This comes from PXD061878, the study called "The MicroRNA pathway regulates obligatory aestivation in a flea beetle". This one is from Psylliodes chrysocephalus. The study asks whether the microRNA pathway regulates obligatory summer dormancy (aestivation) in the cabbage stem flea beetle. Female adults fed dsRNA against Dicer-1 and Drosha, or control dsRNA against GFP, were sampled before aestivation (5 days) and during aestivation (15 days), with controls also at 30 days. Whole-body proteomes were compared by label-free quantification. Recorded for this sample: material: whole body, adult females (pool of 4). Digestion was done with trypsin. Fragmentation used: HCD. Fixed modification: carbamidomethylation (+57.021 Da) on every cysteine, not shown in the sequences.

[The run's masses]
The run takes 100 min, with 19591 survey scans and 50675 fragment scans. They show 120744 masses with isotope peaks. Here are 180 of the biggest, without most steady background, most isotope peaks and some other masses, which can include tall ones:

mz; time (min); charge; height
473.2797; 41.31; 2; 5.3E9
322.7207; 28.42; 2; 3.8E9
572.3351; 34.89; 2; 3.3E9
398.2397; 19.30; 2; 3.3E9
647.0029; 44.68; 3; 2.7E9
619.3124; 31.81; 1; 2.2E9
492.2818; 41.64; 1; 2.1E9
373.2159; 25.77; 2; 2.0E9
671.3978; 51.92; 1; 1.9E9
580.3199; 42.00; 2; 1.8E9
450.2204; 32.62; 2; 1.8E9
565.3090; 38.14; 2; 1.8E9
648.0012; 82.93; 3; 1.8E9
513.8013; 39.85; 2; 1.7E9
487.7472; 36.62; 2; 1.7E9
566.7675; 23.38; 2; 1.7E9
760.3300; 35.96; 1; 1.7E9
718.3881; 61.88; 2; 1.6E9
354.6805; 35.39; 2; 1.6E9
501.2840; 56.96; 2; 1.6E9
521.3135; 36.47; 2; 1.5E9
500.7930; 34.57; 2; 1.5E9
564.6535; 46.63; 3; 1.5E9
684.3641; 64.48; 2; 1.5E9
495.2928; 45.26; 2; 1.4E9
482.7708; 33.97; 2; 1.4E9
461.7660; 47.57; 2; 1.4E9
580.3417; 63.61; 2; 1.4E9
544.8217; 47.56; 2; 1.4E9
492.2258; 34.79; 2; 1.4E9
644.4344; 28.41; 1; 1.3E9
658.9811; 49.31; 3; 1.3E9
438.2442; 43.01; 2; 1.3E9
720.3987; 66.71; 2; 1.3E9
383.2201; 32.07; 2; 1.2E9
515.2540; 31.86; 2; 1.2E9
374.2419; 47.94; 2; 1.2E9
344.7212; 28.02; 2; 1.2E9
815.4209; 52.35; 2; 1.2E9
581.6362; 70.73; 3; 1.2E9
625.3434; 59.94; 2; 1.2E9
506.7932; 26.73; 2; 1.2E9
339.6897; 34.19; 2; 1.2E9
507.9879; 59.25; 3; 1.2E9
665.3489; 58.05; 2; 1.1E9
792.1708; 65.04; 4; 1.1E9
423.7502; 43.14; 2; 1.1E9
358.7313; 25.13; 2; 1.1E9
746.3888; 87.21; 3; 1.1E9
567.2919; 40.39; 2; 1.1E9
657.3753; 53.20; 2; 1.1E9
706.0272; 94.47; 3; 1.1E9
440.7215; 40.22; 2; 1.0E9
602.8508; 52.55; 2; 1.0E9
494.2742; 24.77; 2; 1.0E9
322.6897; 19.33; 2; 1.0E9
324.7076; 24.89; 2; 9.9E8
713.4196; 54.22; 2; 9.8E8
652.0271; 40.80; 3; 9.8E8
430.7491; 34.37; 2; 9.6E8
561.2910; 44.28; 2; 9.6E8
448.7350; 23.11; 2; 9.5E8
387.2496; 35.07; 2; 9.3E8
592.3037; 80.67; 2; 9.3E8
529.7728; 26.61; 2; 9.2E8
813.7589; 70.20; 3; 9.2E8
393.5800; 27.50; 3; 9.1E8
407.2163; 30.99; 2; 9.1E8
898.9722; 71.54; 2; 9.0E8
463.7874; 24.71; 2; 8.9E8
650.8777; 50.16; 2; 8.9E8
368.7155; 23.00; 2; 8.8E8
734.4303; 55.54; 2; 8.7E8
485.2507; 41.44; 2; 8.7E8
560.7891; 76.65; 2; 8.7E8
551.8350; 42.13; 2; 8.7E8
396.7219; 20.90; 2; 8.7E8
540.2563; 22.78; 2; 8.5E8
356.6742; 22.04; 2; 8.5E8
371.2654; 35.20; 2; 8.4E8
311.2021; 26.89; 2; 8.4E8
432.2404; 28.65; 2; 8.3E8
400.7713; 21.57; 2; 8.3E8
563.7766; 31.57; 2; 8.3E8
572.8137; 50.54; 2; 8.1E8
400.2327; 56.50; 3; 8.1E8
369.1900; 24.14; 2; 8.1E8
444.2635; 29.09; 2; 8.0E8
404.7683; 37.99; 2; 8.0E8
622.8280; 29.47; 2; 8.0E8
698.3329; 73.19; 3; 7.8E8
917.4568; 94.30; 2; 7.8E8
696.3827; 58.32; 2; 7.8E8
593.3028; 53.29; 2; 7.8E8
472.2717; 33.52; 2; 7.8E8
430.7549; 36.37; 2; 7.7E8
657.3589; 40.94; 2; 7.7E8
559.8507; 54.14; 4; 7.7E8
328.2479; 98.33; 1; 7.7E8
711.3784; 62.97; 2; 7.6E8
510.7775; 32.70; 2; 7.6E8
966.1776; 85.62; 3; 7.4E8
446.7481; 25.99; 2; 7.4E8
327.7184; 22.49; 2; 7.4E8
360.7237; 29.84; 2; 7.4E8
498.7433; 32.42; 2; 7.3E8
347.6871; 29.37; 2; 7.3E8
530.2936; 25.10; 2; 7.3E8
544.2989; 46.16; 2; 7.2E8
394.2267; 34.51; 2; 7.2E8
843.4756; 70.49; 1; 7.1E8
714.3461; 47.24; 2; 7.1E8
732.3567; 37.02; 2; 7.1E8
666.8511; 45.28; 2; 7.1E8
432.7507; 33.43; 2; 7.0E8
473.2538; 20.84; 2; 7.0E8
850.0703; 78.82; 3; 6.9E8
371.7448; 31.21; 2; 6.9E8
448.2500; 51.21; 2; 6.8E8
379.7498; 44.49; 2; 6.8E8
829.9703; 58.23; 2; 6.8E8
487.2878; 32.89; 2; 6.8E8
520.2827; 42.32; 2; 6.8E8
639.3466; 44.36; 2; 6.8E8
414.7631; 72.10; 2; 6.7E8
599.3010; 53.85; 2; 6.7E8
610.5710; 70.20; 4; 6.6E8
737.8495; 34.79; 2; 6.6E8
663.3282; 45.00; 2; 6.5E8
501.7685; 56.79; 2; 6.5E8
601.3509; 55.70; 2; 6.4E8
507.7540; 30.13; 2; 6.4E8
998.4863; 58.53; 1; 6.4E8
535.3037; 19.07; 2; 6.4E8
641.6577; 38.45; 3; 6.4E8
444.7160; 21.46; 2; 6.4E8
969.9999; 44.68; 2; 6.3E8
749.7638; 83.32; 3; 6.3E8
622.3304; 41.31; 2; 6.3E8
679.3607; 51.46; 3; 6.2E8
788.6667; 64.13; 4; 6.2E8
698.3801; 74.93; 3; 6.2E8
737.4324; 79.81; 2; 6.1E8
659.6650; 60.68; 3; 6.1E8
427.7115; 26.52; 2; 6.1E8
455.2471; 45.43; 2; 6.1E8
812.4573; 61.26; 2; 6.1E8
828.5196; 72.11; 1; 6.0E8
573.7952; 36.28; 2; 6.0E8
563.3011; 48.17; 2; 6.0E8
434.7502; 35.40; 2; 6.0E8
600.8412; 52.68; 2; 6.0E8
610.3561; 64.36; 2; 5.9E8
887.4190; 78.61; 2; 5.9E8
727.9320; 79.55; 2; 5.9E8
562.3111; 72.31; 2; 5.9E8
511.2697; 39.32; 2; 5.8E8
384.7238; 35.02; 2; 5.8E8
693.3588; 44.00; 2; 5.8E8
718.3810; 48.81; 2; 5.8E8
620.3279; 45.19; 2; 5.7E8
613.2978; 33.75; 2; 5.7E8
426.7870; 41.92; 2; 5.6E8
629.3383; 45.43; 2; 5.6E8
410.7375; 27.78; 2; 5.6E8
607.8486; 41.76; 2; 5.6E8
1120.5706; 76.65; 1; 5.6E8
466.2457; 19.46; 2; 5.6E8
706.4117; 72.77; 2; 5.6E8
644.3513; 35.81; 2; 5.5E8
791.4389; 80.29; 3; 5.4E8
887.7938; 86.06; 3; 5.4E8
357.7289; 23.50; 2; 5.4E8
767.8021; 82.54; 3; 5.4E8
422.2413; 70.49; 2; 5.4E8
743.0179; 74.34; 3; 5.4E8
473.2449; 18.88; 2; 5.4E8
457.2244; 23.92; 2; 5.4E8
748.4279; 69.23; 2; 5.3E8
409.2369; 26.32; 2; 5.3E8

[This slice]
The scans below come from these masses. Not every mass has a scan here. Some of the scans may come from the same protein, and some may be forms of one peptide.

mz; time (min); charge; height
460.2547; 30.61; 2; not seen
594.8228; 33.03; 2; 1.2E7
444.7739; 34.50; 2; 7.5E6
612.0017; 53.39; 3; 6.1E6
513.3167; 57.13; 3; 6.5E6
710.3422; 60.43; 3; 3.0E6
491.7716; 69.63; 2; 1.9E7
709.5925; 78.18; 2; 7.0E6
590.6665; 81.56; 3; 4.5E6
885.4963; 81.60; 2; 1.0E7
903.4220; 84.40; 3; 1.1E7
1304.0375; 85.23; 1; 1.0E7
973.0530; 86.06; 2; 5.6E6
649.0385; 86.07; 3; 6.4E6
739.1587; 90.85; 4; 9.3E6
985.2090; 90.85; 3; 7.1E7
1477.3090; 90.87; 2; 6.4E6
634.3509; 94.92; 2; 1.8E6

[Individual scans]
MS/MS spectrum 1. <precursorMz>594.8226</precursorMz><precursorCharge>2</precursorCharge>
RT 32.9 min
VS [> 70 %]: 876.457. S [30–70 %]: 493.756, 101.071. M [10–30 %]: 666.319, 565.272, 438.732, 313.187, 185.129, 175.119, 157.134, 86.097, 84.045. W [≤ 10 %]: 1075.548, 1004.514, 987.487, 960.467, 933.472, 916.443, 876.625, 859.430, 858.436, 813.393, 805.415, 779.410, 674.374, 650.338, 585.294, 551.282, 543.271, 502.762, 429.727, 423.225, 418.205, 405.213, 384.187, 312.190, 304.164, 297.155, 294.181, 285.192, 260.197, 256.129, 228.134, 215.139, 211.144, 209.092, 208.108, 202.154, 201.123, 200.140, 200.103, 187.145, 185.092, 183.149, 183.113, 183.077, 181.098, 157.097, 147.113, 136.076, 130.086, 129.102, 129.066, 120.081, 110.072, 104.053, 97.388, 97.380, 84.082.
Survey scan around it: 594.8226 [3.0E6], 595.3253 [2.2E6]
Leading candidate: LAQPLTFNER - 99%
Labelled peaks: y(1) = 175.119 | y(2) = 304.164 | y(3) = 418.205 | y(4) = 565.272 | y(5) = 666.319 | y(6) = 779.410 | y(7) = 876.457 | y(7)²⁺ = 438.732 | y(8) = 1004.514 | y(8)²⁺ = 502.762 | y(9) = 1075.548 | b(2) = 185.129 | b(3) = 313.187 | y(7)-NH3 = 859.430 | y(7)-H2O²⁺ = 429.727 | y(8)-NH3 = 987.487 | y(8)-H2O²⁺ = 493.756 | a(2) = 157.134 | a(3) = 285.192 | int PL-CO = 183.149 | int LT-CO = 187.145 | int AQ = 200.103 | int PL = 211.144 | int LT = 215.139 | int PLT-H2O = 294.181 | int AQP = 297.155 | int PLT = 312.190 | immonium E-H2O = 84.045 | immonium L/I = 86.097 | immonium Q = 101.071 | immonium F = 120.081

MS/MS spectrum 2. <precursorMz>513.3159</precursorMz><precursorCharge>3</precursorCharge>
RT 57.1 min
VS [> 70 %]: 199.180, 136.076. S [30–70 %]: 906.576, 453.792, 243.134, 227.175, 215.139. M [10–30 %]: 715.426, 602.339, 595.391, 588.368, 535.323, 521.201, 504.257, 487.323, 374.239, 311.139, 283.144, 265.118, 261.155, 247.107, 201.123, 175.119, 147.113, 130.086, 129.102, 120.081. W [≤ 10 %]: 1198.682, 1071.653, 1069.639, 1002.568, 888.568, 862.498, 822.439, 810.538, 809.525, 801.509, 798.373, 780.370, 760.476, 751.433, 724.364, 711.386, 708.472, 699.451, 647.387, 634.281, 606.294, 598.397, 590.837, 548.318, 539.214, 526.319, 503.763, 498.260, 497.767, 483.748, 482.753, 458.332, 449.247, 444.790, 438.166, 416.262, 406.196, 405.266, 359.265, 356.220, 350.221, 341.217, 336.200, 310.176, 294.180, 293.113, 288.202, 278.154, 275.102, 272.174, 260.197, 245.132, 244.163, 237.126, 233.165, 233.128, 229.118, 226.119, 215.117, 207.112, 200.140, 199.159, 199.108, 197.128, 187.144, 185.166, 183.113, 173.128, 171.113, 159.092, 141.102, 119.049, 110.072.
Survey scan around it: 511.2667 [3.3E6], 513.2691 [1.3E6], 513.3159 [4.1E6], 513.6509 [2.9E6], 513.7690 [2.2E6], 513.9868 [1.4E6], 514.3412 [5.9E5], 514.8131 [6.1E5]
Leading candidate: LIIEYPTIHVVLK - 99%
Labelled peaks: y(1) = 147.113 | y(2) = 260.197 | y(3) = 359.265 | y(4) = 458.332 | y(5) = 595.391 | y(6) = 708.472 | y(7) = 809.525 | y(7)²⁺ = 405.266 | y(8) = 906.576 | y(8)²⁺ = 453.792 | y(9) = 1069.639 | y(9)²⁺ = 535.323 | y(10) = 1198.682 | b(2) = 227.175 | y(1)-H2O = 129.102 | y(1)-NH3 = 130.086 | y(8)-H2O = 888.568 | y(8)-H2O²⁺ = 444.790 | y(9)-H2O²⁺ = 526.319 | y(10)-H2O²⁺ = 590.837 | y(11)-H2O²⁺ = 647.387 | a(2) = 199.180 | int PT-CO = 171.113 | int TI-CO = 187.144 | int TI-H2O = 197.128 | int PT = 199.108 | int TI = 215.139 | int IE = 243.134 | int EY-CO = 265.118 | int EY-H2O = 275.102 | int EY = 293.113 | int HVV = 336.200 | int IHV = 350.221 | int IIE = 356.220 | int IEY = 406.196 | int PTIH = 449.247 | int PTIHV = 548.318 | immonium H = 110.072 | immonium Y = 136.076

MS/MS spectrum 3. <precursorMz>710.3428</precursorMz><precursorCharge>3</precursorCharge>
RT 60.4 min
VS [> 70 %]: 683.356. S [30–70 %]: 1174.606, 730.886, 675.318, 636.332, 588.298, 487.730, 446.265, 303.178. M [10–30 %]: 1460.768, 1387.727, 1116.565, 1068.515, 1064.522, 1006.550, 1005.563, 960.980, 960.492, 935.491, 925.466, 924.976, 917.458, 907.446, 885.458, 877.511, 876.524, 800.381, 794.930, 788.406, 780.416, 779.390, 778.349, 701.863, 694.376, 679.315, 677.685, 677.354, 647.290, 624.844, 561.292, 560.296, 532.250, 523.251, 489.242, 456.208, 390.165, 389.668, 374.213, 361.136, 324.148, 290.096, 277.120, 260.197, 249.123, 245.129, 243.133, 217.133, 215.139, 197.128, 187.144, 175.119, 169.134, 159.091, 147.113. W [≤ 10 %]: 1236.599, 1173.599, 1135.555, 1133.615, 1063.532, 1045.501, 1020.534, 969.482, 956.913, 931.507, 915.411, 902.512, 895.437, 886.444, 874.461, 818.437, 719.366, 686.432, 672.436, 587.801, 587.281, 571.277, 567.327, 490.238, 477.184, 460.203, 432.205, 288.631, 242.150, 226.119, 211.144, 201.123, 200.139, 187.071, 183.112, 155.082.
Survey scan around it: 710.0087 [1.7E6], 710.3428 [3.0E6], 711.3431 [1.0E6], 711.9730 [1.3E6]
Leading candidate: HSDHVAMLTAFELWDQAR as its M+2 isotope - 99%
Labelled peaks: y(1) = 175.119 | y(3) = 374.213 | y(4) = 489.242 | y(5) = 675.318 | y(6) = 788.406 | y(7) = 917.458 | y(8) = 1064.522 | y(9) = 1135.555 | y(10) = 1236.599 | b(4) = 477.184 | b(5)²⁺ = 288.631 | b(6) = 647.290 | b(6)²⁺ = 324.148 | b(7)²⁺ = 389.668 | b(10)²⁺ = 532.250 | b(9)-H2O²⁺ = 487.730 | b(10)-H2O²⁺ = 523.251 | immonium W = 159.091

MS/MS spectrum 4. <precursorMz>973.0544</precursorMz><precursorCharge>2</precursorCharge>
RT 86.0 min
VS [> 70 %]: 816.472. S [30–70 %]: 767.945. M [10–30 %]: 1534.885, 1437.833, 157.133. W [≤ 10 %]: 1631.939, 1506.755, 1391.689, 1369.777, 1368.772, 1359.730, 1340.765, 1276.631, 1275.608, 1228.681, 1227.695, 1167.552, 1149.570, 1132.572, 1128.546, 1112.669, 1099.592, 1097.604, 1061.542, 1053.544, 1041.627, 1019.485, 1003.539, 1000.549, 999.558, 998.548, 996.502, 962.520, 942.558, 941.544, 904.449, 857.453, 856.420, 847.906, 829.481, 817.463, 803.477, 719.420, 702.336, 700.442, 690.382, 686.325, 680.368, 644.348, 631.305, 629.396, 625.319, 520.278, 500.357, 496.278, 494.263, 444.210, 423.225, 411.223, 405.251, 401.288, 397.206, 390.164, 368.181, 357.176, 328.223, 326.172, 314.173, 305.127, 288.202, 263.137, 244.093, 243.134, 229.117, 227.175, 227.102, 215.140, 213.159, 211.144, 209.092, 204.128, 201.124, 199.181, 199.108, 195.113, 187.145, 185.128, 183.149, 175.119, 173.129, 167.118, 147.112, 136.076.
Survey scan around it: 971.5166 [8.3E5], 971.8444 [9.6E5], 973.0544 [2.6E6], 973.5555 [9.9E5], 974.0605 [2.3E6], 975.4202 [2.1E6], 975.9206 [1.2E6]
Leading candidate: AIEPPPLDAVIEAEVLLR - 99%
Labelled peaks: y(1) = 175.119 | y(2) = 288.202 | y(3) = 401.288 | y(4) = 500.357 | y(5) = 629.396 | y(6) = 700.442 | y(7) = 829.481 | y(8) = 942.558 | y(9) = 1041.627 | y(10) = 1112.669 | y(11) = 1227.695 | y(12) = 1340.765 | y(13) = 1437.833 | y(13)²⁺ = 719.420 | y(14) = 1534.885 | y(14)²⁺ = 767.945 | y(15) = 1631.939 | y(15)²⁺ = 816.472 | b(2) = 185.128 | b(3) = 314.173 | b(4) = 411.223 | b(10) = 1003.539 | b(2)-H2O = 167.118 | a(2) = 157.133 | int PL-CO = 183.149 | int PP = 195.113 | int EP-CO = 199.108 | int LL-CO = 199.181 | int LD-CO = 201.124 | int EP-H2O = 209.092 | int PL = 211.144 | int VI = 213.159 | int IE-CO = 215.140 | int EP = 227.102 | int LL = 227.175 | int LD = 229.117 | int IE = 243.134 | int PLD = 326.172 | int PLDA = 397.206 | int PPPL = 405.251 | int PPLD = 423.225 | int PPLDA = 494.263 | int PLDAV = 496.278 | int PPPLD = 520.278

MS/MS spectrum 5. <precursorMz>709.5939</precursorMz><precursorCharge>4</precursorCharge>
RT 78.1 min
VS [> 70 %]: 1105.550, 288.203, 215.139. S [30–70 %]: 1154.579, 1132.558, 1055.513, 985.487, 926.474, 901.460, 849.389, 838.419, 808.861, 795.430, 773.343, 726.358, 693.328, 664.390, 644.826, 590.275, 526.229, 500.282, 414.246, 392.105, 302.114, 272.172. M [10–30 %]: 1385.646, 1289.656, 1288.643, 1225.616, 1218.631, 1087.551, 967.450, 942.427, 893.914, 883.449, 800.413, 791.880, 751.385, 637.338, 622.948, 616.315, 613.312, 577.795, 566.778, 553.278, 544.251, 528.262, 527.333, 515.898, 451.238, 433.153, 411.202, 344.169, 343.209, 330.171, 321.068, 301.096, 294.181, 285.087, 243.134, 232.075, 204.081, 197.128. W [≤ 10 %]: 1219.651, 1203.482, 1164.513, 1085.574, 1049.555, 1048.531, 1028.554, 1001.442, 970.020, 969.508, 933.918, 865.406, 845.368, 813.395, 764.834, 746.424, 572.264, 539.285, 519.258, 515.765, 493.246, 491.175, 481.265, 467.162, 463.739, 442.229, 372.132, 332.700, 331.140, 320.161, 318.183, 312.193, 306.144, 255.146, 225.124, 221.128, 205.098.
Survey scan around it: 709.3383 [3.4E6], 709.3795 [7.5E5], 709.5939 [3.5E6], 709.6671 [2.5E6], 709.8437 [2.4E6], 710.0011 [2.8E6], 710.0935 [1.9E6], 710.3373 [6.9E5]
Leading candidate: KGSMWPLTFGLACCAVEMMHIAAPR as its M+1 isotope - 99%
Labelled peaks: y(2) = 272.172 | y(3) = 343.209 | y(4) = 414.246 | y(5) = 527.333 | y(6) = 664.390 | y(6)²⁺ = 332.700 | y(7) = 795.430 | y(8) = 926.474 | y(8)²⁺ = 463.739 | y(9) = 1055.513 | y(9)²⁺ = 528.262 | y(10) = 1154.579 | y(10)²⁺ = 577.795 | y(11) = 1225.616 | y(11)²⁺ = 613.312 | y(12) = 1385.646 | y(12)²⁺ = 693.328 | y(13)²⁺ = 773.343 | y(13)³⁺ = 515.898 | y(14)²⁺ = 808.861 | y(15)²⁺ = 865.406 | y(16)²⁺ = 893.914 | y(17)²⁺ = 967.450 | b(5) = 590.275 | b(6)²⁺ = 344.169 | b(7) = 800.413 | b(8) = 901.460 | b(8)²⁺ = 451.238 | b(9) = 1048.531 | b(10) = 1105.550 | b(10)²⁺ = 553.278 | b(11) = 1218.631 | y(9)-H2O²⁺ = 519.258 | y(13)-NH3²⁺ = 764.834 | b(3)-H2O = 255.146 | b(5)-H2O = 572.264 | b(8)-H2O = 883.449 | b(8)-H2O²⁺ = 442.229 | b(9)-H2O²⁺ = 515.765 | b(10)-H2O = 1087.551 | int LT-H2O = 197.128 | int AC-CO = 204.081 | int FG = 205.098 | int LT = 215.139 | int AC = 232.075 | int PLT-H2O = 294.181 | int TFG = 306.144 | int PLT = 312.193 | int FGL = 318.183 | int CC = 321.068 | int ACC = 392.105 | int CCAV = 491.175

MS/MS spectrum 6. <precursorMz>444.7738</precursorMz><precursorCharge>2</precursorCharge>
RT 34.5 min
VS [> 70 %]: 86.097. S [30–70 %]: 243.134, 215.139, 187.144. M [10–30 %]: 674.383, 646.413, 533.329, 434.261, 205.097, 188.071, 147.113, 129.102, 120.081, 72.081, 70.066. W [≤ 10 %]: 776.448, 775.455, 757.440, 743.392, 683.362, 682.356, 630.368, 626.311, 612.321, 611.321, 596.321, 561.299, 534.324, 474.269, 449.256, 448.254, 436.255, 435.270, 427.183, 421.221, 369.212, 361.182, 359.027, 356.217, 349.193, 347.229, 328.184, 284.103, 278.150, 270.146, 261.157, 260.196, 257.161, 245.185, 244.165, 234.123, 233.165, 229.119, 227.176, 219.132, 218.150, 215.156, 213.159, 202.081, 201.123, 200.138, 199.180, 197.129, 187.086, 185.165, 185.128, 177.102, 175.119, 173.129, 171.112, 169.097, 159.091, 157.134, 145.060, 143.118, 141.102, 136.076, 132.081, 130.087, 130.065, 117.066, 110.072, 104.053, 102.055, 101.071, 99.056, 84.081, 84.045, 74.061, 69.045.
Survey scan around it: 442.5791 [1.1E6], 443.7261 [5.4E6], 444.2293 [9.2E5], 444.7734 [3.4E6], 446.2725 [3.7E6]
Leading candidate: LELVSSLK - 99%
Labelled peaks: y(1) = 147.113 | y(2) = 260.196 | y(3) = 347.229 | y(4) = 434.261 | y(5) = 533.329 | y(6) = 646.413 | y(7) = 775.455 | b(2) = 243.134 | b(3) = 356.217 | y(1)-H2O = 129.102 | y(1)-NH3 = 130.087 | y(7)-H2O = 757.440 | a(2) = 215.139 | precursor-NH3²⁺ = 436.255 | int SL-CO = 173.129 | int LV-CO = 185.165 | int SL = 201.123 | int LV = 213.159 | immonium V = 72.081 | immonium E-H2O = 84.045 | immonium K-NH3 = 84.081 | immonium L/I = 86.097 | immonium E = 102.055

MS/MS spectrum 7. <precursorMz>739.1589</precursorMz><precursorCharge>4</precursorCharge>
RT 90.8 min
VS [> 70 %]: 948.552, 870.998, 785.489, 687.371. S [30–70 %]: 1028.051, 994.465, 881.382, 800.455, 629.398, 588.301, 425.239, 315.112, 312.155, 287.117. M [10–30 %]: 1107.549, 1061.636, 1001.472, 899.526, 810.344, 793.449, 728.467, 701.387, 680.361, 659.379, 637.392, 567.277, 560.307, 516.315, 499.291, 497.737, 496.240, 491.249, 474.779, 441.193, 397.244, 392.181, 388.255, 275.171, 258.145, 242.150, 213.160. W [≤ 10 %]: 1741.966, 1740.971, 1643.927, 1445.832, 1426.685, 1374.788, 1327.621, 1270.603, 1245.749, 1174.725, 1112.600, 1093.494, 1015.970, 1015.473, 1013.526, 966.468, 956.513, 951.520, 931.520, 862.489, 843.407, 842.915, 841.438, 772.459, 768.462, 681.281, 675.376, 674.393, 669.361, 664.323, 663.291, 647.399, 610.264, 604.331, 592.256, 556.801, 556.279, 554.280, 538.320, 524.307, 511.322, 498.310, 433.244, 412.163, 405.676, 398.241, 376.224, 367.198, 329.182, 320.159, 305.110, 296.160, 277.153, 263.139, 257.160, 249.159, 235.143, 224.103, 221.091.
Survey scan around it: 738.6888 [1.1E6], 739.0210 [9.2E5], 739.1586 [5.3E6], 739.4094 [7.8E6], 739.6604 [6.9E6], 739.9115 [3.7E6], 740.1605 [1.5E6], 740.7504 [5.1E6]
Leading candidate: IVPVDIYVPGCPPTAEALLYGVLQLQK - 99%
Labelled peaks: y(2) = 275.171 | y(3) = 388.255 | y(4) = 516.315 | y(5) = 629.398 | y(6) = 728.467 | y(7) = 785.489 | y(8) = 948.552 | y(8)²⁺ = 474.779 | y(9) = 1061.636 | y(10) = 1174.725 | y(11) = 1245.749 | y(12) = 1374.788 | y(13) = 1445.832 | y(15) = 1643.927 | y(16)²⁺ = 870.998 | y(19)²⁺ = 1028.051 | b(2) = 213.160 | b(5) = 524.307 | b(6) = 637.392 | b(7) = 800.455 | b(8) = 899.526 | y(2)-H2O = 257.160 | y(2)-NH3 = 258.145 | y(4)-NH3 = 499.291 | y(7)-NH3 = 768.462 | y(8)-NH3 = 931.520 | y(16)-NH3²⁺ = 862.489 | a(7) = 772.459 | int YG = 221.091 | int YV-CO = 235.143 | int LQ = 242.150 | int IY-CO = 249.159 | int YV = 263.139 | int IY = 277.153 | int PPT = 296.160 | int PVD = 312.155 | int PGC = 315.112 | int YGV = 320.159 | int PPTA = 367.198 | int IYV = 376.224 | int DIY = 392.181 | int GVLQ = 398.241 | int PGCP = 412.163 | int PVDI = 425.239 | int LYGV = 433.244 | int VDIY = 491.249 | int PPTAE = 496.240 | int PPTAEA = 567.277 | int PVDIY = 588.301 | int PGCPPT = 610.264 | int PVDIYV = 687.371

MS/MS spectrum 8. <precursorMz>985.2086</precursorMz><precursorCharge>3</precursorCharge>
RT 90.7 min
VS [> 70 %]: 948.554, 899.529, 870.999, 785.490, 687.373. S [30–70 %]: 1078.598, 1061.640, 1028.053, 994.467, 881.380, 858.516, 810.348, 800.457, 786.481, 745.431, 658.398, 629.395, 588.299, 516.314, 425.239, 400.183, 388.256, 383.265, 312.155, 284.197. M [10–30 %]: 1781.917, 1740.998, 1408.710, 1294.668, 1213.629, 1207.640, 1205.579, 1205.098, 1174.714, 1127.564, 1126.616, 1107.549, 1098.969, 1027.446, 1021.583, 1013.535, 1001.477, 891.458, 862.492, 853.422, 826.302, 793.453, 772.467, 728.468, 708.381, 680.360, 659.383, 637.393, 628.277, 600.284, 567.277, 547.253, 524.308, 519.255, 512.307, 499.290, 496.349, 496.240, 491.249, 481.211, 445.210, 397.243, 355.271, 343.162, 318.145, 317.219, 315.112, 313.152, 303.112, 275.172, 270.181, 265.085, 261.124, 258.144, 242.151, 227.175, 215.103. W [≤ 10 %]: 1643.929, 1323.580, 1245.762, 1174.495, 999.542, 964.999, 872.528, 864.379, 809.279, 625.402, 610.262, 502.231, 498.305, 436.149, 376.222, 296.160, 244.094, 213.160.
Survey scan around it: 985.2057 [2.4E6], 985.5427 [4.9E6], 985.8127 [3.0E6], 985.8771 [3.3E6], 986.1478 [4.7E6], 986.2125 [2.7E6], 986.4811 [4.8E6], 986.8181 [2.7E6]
Same neutral mass as scan 7, in a different charge state and at about the same time. Shared peaks include that scan's y(7), y(8), y(9), y(10), y(11), y(15), y(16)²⁺ and y(19)²⁺.
Leading candidate: IVPVDIYVPGCPPTAEALLYGVLQLQK - 99%
Labelled peaks: y(2) = 275.172 | y(3) = 388.256 | y(4) = 516.314 | y(5) = 629.395 | y(6) = 728.468 | y(7) = 785.490 | y(8) = 948.554 | y(9) = 1061.640 | y(10) = 1174.714 | y(11) = 1245.762 | y(15) = 1643.929 | y(16) = 1740.998 | y(16)²⁺ = 870.999 | y(19)²⁺ = 1028.053 | b(2) = 213.160 | b(5) = 524.308 | b(6) = 637.393 | b(7) = 800.457 | b(8) = 899.529 | b(11) = 1213.629 | y(2)-NH3 = 258.144 | y(4)-H2O = 498.305 | y(4)-NH3 = 499.290 | y(16)-NH3²⁺ = 862.492 | a(7) = 772.467 | int GVL = 270.181 | int PPT = 296.160 | int PVD = 312.155 | int PGC = 315.112 | int IYV = 376.222 | int PVDI = 425.239 | int VDIY = 491.249 | int PPTAE = 496.240 | int PPTAEA = 567.277 | int PGCPPT = 610.262 | int PVDIYV = 687.373

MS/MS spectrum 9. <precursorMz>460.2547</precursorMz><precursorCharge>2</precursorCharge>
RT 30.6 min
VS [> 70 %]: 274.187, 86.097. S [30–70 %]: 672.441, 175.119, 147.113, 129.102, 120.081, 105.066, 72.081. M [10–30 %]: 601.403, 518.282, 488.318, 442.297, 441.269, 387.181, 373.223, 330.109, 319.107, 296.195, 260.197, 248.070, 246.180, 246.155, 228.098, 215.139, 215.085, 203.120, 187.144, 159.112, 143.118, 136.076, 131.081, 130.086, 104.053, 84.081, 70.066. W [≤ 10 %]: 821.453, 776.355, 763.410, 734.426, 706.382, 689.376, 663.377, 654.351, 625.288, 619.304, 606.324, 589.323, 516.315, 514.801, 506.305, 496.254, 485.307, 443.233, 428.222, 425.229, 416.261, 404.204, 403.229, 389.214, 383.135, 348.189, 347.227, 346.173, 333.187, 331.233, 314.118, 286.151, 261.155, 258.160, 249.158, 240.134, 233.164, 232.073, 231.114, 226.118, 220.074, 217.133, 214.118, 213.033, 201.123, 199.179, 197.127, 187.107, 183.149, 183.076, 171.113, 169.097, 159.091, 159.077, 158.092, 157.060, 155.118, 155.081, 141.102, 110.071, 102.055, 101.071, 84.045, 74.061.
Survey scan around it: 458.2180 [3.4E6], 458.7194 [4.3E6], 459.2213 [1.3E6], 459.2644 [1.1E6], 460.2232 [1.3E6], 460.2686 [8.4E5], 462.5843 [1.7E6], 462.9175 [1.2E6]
Leading candidate: SCALSIIR - 90%
Labelled peaks: y(1) = 175.119 | y(4) = 488.318 | y(5) = 601.403 | y(6) = 672.441 | b(2) = 248.070 | b(3) = 319.107 | y(1)-NH3 = 158.092 | a(2) = 220.074 | immonium L/I = 86.097

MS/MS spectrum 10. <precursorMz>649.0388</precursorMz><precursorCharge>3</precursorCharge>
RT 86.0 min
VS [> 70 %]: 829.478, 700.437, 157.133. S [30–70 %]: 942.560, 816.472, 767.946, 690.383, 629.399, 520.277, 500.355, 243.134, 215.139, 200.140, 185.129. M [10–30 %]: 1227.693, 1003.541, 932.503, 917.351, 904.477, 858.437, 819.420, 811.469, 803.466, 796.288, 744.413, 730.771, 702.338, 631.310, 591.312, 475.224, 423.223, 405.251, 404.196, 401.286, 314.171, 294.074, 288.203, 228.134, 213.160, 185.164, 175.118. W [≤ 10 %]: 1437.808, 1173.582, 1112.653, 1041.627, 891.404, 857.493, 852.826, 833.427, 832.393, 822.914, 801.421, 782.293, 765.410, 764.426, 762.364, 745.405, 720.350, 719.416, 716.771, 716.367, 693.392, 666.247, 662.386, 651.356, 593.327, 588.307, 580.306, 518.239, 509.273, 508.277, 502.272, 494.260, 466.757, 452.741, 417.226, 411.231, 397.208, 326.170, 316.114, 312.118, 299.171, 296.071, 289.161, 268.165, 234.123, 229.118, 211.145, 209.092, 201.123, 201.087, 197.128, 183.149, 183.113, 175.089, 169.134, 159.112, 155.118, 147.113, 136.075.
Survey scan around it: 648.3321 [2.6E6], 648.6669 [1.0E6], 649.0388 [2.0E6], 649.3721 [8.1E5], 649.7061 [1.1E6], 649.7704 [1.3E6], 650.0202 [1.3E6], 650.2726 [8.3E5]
The same neutral mass as scan 4, at another charge and at about the same time. Recurring here: that scan's y(7), y(8), y(9), y(10), y(11), y(13)²⁺, y(14)²⁺ and y(15)²⁺.
Leading candidate: AIEPPPLDAVIEAEVLLR - 99%
Labelled peaks: y(1) = 175.118 | y(2) = 288.203 | y(3) = 401.286 | y(4) = 500.355 | y(5) = 629.399 | y(6) = 700.437 | y(7) = 829.478 | y(8) = 942.560 | y(9) = 1041.627 | y(10) = 1112.653 | y(11) = 1227.693 | y(13)²⁺ = 719.416 | y(14)²⁺ = 767.946 | y(15)²⁺ = 816.472 | b(2) = 185.129 | b(3) = 314.171 | b(5) = 508.277 | b(9) = 904.477 | b(10) = 1003.541 | y(7)-H2O = 811.469 | y(12)-NH3²⁺ = 662.386 | a(2) = 157.133 | int PL-CO = 183.149 | int VI-CO = 185.164 | int EA = 201.087 | int LD-CO = 201.123 | int PL = 211.145 | int VI = 213.160 | int IE-CO = 215.139 | int LD = 229.118 | int IE = 243.134 | int PLD = 326.170 | int PLDA = 397.208 | int PPPL = 405.251 | int PPLD = 423.223 | int PPLDA = 494.260 | int PPPLD = 520.277 | int PPPLDA = 591.312 | int PPLDAV = 593.327
Apparently also in the isolation window: NLADEVKDLLDQIGEGGR, charge 3, m/z 648.00; its peaks: b(2) = 228.134 | y(3) = 289.161 | b(3) = 299.171 | y(5) = 475.224 | y(6) = 588.307 | y(7) = 716.367

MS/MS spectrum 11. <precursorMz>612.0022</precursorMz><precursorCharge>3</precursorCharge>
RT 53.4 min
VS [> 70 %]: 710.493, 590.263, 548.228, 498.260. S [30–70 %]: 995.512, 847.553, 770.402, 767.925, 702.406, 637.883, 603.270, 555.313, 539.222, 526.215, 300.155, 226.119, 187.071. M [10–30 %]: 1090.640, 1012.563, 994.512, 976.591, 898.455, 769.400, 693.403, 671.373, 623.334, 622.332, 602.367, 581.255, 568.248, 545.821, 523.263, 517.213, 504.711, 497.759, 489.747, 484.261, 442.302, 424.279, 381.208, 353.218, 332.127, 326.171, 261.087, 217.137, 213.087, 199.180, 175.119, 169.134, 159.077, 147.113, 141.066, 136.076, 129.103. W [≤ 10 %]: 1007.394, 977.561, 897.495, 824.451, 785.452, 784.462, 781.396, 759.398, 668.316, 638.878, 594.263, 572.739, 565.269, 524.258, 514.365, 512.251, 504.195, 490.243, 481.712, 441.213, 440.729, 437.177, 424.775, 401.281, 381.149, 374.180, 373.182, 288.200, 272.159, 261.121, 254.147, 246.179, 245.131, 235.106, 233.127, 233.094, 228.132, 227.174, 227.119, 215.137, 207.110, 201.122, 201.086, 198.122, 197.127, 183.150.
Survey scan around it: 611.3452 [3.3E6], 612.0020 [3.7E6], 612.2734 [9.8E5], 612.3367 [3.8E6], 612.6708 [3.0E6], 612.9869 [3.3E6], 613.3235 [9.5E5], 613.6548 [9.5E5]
Leading candidate: GEIMEAINEHPVIIIR - 99%
Labelled peaks: y(1) = 175.119 | y(2) = 288.200 | y(3) = 401.281 | y(4) = 514.365 | y(6) = 710.493 | y(7) = 847.553 | y(7)²⁺ = 424.279 | y(8) = 976.591 | y(9) = 1090.640 | y(9)²⁺ = 545.821 | y(10)²⁺ = 602.367 | y(11)²⁺ = 637.883 | y(12)²⁺ = 702.406 | y(13)²⁺ = 767.925 | b(2) = 187.071 | b(3) = 300.155 | y(12)-H2O²⁺ = 693.403 | a(2) = 159.077 | a(3) = 272.159 | int MEA = 332.127 | int NEH = 381.149

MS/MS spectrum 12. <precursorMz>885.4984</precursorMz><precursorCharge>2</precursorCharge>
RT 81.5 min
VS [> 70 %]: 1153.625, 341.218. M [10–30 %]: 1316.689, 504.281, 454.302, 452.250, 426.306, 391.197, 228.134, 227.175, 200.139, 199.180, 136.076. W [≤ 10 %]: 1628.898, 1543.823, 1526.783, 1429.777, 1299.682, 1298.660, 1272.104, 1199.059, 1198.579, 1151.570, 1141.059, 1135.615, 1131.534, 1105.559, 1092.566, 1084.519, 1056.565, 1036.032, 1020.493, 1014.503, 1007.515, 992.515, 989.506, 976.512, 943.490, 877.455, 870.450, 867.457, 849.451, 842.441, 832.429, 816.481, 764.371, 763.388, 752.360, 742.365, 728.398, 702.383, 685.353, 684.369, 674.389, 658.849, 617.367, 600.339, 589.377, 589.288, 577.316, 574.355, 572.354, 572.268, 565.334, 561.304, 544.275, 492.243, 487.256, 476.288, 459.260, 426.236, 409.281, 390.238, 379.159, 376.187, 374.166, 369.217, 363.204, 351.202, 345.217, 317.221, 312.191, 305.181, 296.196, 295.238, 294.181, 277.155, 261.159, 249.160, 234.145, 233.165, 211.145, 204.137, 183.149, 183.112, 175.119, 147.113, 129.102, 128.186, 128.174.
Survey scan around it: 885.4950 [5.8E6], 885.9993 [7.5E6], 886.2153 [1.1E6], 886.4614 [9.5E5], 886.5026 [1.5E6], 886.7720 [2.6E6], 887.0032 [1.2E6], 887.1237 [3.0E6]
Leading candidate: IINLYPLTNYIFGTK - 99%
Labelled peaks: y(1) = 147.113 | y(3) = 305.181 | y(4) = 452.250 | y(5) = 565.334 | y(6) = 728.398 | y(7) = 842.441 | y(8) = 943.490 | y(9) = 1056.565 | y(10) = 1153.625 | y(10)²⁺ = 577.316 | y(11) = 1316.689 | y(11)²⁺ = 658.849 | y(12) = 1429.777 | y(13) = 1543.823 | b(2) = 227.175 | b(3) = 341.218 | b(4) = 454.302 | b(5) = 617.367 | y(1)-H2O = 129.102 | y(10)-H2O = 1135.615 | y(13)-NH3 = 1526.783 | b(5)-NH3 = 600.339 | a(2) = 199.180 | a(4) = 426.306 | int PL-CO = 183.149 | int IN-CO = 200.139 | int PL = 211.145 | int IN = 228.134 | int IF-CO = 233.165 | int LY-CO = 249.160 | int IF = 261.159 | int LY = 277.155 | int PLT-H2O = 294.181 | int PLT = 312.191 | int TNY = 379.159 | int NLY = 391.197 | int PLTN = 426.236 | int LTNY = 492.243 | int INLY = 504.281 | int PLTNYI = 702.383 | immonium Y = 136.076

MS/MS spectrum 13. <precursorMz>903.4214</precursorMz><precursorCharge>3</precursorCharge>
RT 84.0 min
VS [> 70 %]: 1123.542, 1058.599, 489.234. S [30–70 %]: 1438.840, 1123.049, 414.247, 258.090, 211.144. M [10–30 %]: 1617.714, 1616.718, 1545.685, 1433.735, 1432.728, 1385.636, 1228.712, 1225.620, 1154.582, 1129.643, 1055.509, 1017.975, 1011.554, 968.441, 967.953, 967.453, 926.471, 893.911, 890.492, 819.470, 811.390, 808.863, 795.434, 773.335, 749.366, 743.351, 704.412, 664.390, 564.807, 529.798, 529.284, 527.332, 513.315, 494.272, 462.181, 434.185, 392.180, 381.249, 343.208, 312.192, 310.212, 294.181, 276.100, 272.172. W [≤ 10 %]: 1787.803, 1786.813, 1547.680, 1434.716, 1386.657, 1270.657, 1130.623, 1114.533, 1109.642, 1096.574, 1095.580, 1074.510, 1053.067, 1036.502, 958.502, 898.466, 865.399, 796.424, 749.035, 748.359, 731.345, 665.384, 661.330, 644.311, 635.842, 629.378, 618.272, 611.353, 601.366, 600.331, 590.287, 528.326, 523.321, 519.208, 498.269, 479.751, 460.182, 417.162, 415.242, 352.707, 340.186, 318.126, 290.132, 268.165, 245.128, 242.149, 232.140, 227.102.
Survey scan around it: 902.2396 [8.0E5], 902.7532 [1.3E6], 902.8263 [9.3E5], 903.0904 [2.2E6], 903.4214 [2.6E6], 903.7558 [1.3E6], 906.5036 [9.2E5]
Leading candidate: GSMWPLTFGLACCAVEMMHIAAPR as its M+2 isotope - 99%
Labelled peaks: y(2) = 272.172 | y(3) = 343.208 | y(4) = 414.247 | y(5) = 527.332 | y(6) = 664.390 | y(7) = 795.434 | y(8) = 926.471 | y(9) = 1055.509 | y(10) = 1154.582 | y(11) = 1225.620 | y(12) = 1385.636 | y(13) = 1545.685 | y(13)²⁺ = 773.335 | y(14) = 1616.718 | y(14)²⁺ = 808.863 | y(15)²⁺ = 865.399 | y(16) = 1786.813 | y(16)²⁺ = 893.911 | y(17)²⁺ = 967.453 | y(18)²⁺ = 1017.975 | y(19)²⁺ = 1074.510 | y(20)²⁺ = 1123.049 | b(3) = 276.100 | b(4) = 462.181 | y(20)-NH3²⁺ = 1114.533 | b(3)-H2O = 258.090 | a(4) = 434.185 | int GLA = 242.149 | int PLT-H2O = 294.181 | int PLT = 312.192 | int WPLT = 498.269 | y(17)²⁺ isotope = 967.953 | y(20)²⁺ isotope = 1123.542 | y(14) isotope = 1617.714 | y(16) isotope = 1787.803

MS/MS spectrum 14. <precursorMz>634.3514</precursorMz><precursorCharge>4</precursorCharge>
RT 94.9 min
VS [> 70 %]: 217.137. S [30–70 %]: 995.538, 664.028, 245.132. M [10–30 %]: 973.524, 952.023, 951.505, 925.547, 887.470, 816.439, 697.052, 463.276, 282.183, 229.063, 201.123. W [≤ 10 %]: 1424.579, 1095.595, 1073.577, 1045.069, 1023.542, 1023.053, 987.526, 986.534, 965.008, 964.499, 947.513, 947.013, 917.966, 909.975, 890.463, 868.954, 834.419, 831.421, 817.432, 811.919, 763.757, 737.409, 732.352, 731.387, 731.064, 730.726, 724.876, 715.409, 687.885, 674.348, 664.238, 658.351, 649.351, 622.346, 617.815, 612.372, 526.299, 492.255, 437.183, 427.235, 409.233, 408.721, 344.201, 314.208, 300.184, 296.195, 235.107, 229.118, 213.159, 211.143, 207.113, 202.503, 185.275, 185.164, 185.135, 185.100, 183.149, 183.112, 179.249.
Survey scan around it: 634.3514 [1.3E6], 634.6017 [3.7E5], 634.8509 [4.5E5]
Leading candidate: unknown

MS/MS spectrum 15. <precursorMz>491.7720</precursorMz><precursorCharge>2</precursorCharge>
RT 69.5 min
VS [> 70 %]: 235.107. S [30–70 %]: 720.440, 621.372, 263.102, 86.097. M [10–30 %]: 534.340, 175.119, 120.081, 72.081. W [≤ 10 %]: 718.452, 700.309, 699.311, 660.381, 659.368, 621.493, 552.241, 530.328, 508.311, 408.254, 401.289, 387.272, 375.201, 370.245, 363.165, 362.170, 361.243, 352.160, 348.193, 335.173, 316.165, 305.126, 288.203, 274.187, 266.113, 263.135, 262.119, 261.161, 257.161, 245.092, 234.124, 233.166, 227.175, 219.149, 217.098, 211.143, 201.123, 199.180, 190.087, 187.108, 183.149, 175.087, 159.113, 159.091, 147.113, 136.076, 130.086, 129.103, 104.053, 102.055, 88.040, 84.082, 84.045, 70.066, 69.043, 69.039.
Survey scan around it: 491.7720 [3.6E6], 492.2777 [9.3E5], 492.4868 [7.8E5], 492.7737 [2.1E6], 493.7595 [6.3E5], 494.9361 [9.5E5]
Leading candidate: DFVSFLVR - 99%
Labelled peaks: y(1) = 175.119 | y(2) = 274.187 | y(3) = 387.272 | y(4) = 534.340 | y(5) = 621.372 | y(6) = 720.440 | b(2) = 263.102 | b(3) = 362.170 | y(2)-NH3 = 257.161 | y(3)-NH3 = 370.245 | b(2)-H2O = 245.092 | a(1) = 88.040 | a(2) = 235.107 | int VS-CO = 159.113 | int VS = 187.108 | int FL-CO = 233.166 | int FL = 261.161 | int SFL = 348.193 | immonium V = 72.081 | immonium L/I = 86.097 | immonium F = 120.081

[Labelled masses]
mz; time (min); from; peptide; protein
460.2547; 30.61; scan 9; SCALSIIR; RNA helicase (A0A9P0CNC9)
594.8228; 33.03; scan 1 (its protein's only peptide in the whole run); LAQPLTFNER; Peptidase S1 domain-containing protein (A0A9P0CR72) (rests on one peptide)
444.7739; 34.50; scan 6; LELVSSLK; RNA helicase (A0A9P0CNC9)
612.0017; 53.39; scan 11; GEIMEAINEHPVIIIR; RNA helicase (A0A9P0CNC9)
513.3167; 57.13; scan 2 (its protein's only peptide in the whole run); LIIEYPTIHVVLK; HIT-type domain-containing protein (A0A9P0GE13) (rests on one peptide)
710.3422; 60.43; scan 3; HSDHVAMLTAFELWDQAR as its M+2 isotope; RNA helicase (A0A9P0CNC9)
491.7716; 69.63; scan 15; DFVSFLVR; RNA helicase (A0A9P0CNC9)
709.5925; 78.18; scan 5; KGSMWPLTFGLACCAVEMMHIAAPR as its M+1 isotope; Probable NADH dehydrogenase [ubiquinone] iron-sulfur protein 7, mitochondrial (A0A9P0CU49)
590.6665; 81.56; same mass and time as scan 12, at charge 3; IINLYPLTNYIFGTK; Cleavage and polyadenylation specificity factor subunit 5 (A0A9P0D987)
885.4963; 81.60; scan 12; IINLYPLTNYIFGTK; Cleavage and polyadenylation specificity factor subunit 5 (A0A9P0D987)
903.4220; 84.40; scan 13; GSMWPLTFGLACCAVEMMHIAAPR as its M+2 isotope; Probable NADH dehydrogenase [ubiquinone] iron-sulfur protein 7, mitochondrial (A0A9P0CU49)
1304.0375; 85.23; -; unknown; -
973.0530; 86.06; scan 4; AIEPPPLDAVIEAEVLLR; RNA helicase (A0A9P0CNC9)
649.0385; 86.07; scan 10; AIEPPPLDAVIEAEVLLR; RNA helicase (A0A9P0CNC9)
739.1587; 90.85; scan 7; IVPVDIYVPGCPPTAEALLYGVLQLQK; Probable NADH dehydrogenase [ubiquinone] iron-sulfur protein 7, mitochondrial (A0A9P0CU49)
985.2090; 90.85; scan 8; IVPVDIYVPGCPPTAEALLYGVLQLQK; Probable NADH dehydrogenase [ubiquinone] iron-sulfur protein 7, mitochondrial (A0A9P0CU49)
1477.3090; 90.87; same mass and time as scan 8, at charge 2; IVPVDIYVPGCPPTAEALLYGVLQLQK; Probable NADH dehydrogenase [ubiquinone] iron-sulfur protein 7, mitochondrial (A0A9P0CU49)
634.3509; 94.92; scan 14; unknown; -

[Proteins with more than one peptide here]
- Scans 3, 4, 6, 9, 10, 11 and 15: 6 peptides of RNA helicase (PSYICH_LOCUS7741, A0A9P0CNC9). These scans cover residues 65-72, 226-233, 365-372, 388-403, 821-838 and 916-933 of its 1244 residues.
- Scans 5, 7, 8 and 13: 3 peptides of Probable NADH dehydrogenase [ubiquinone] iron-sulfur protein 7, mitochondrial (PSYICH_LOCUS9331, A0A9P0CU49). These scans cover residues 78-102 and 175-201 of its 215 residues.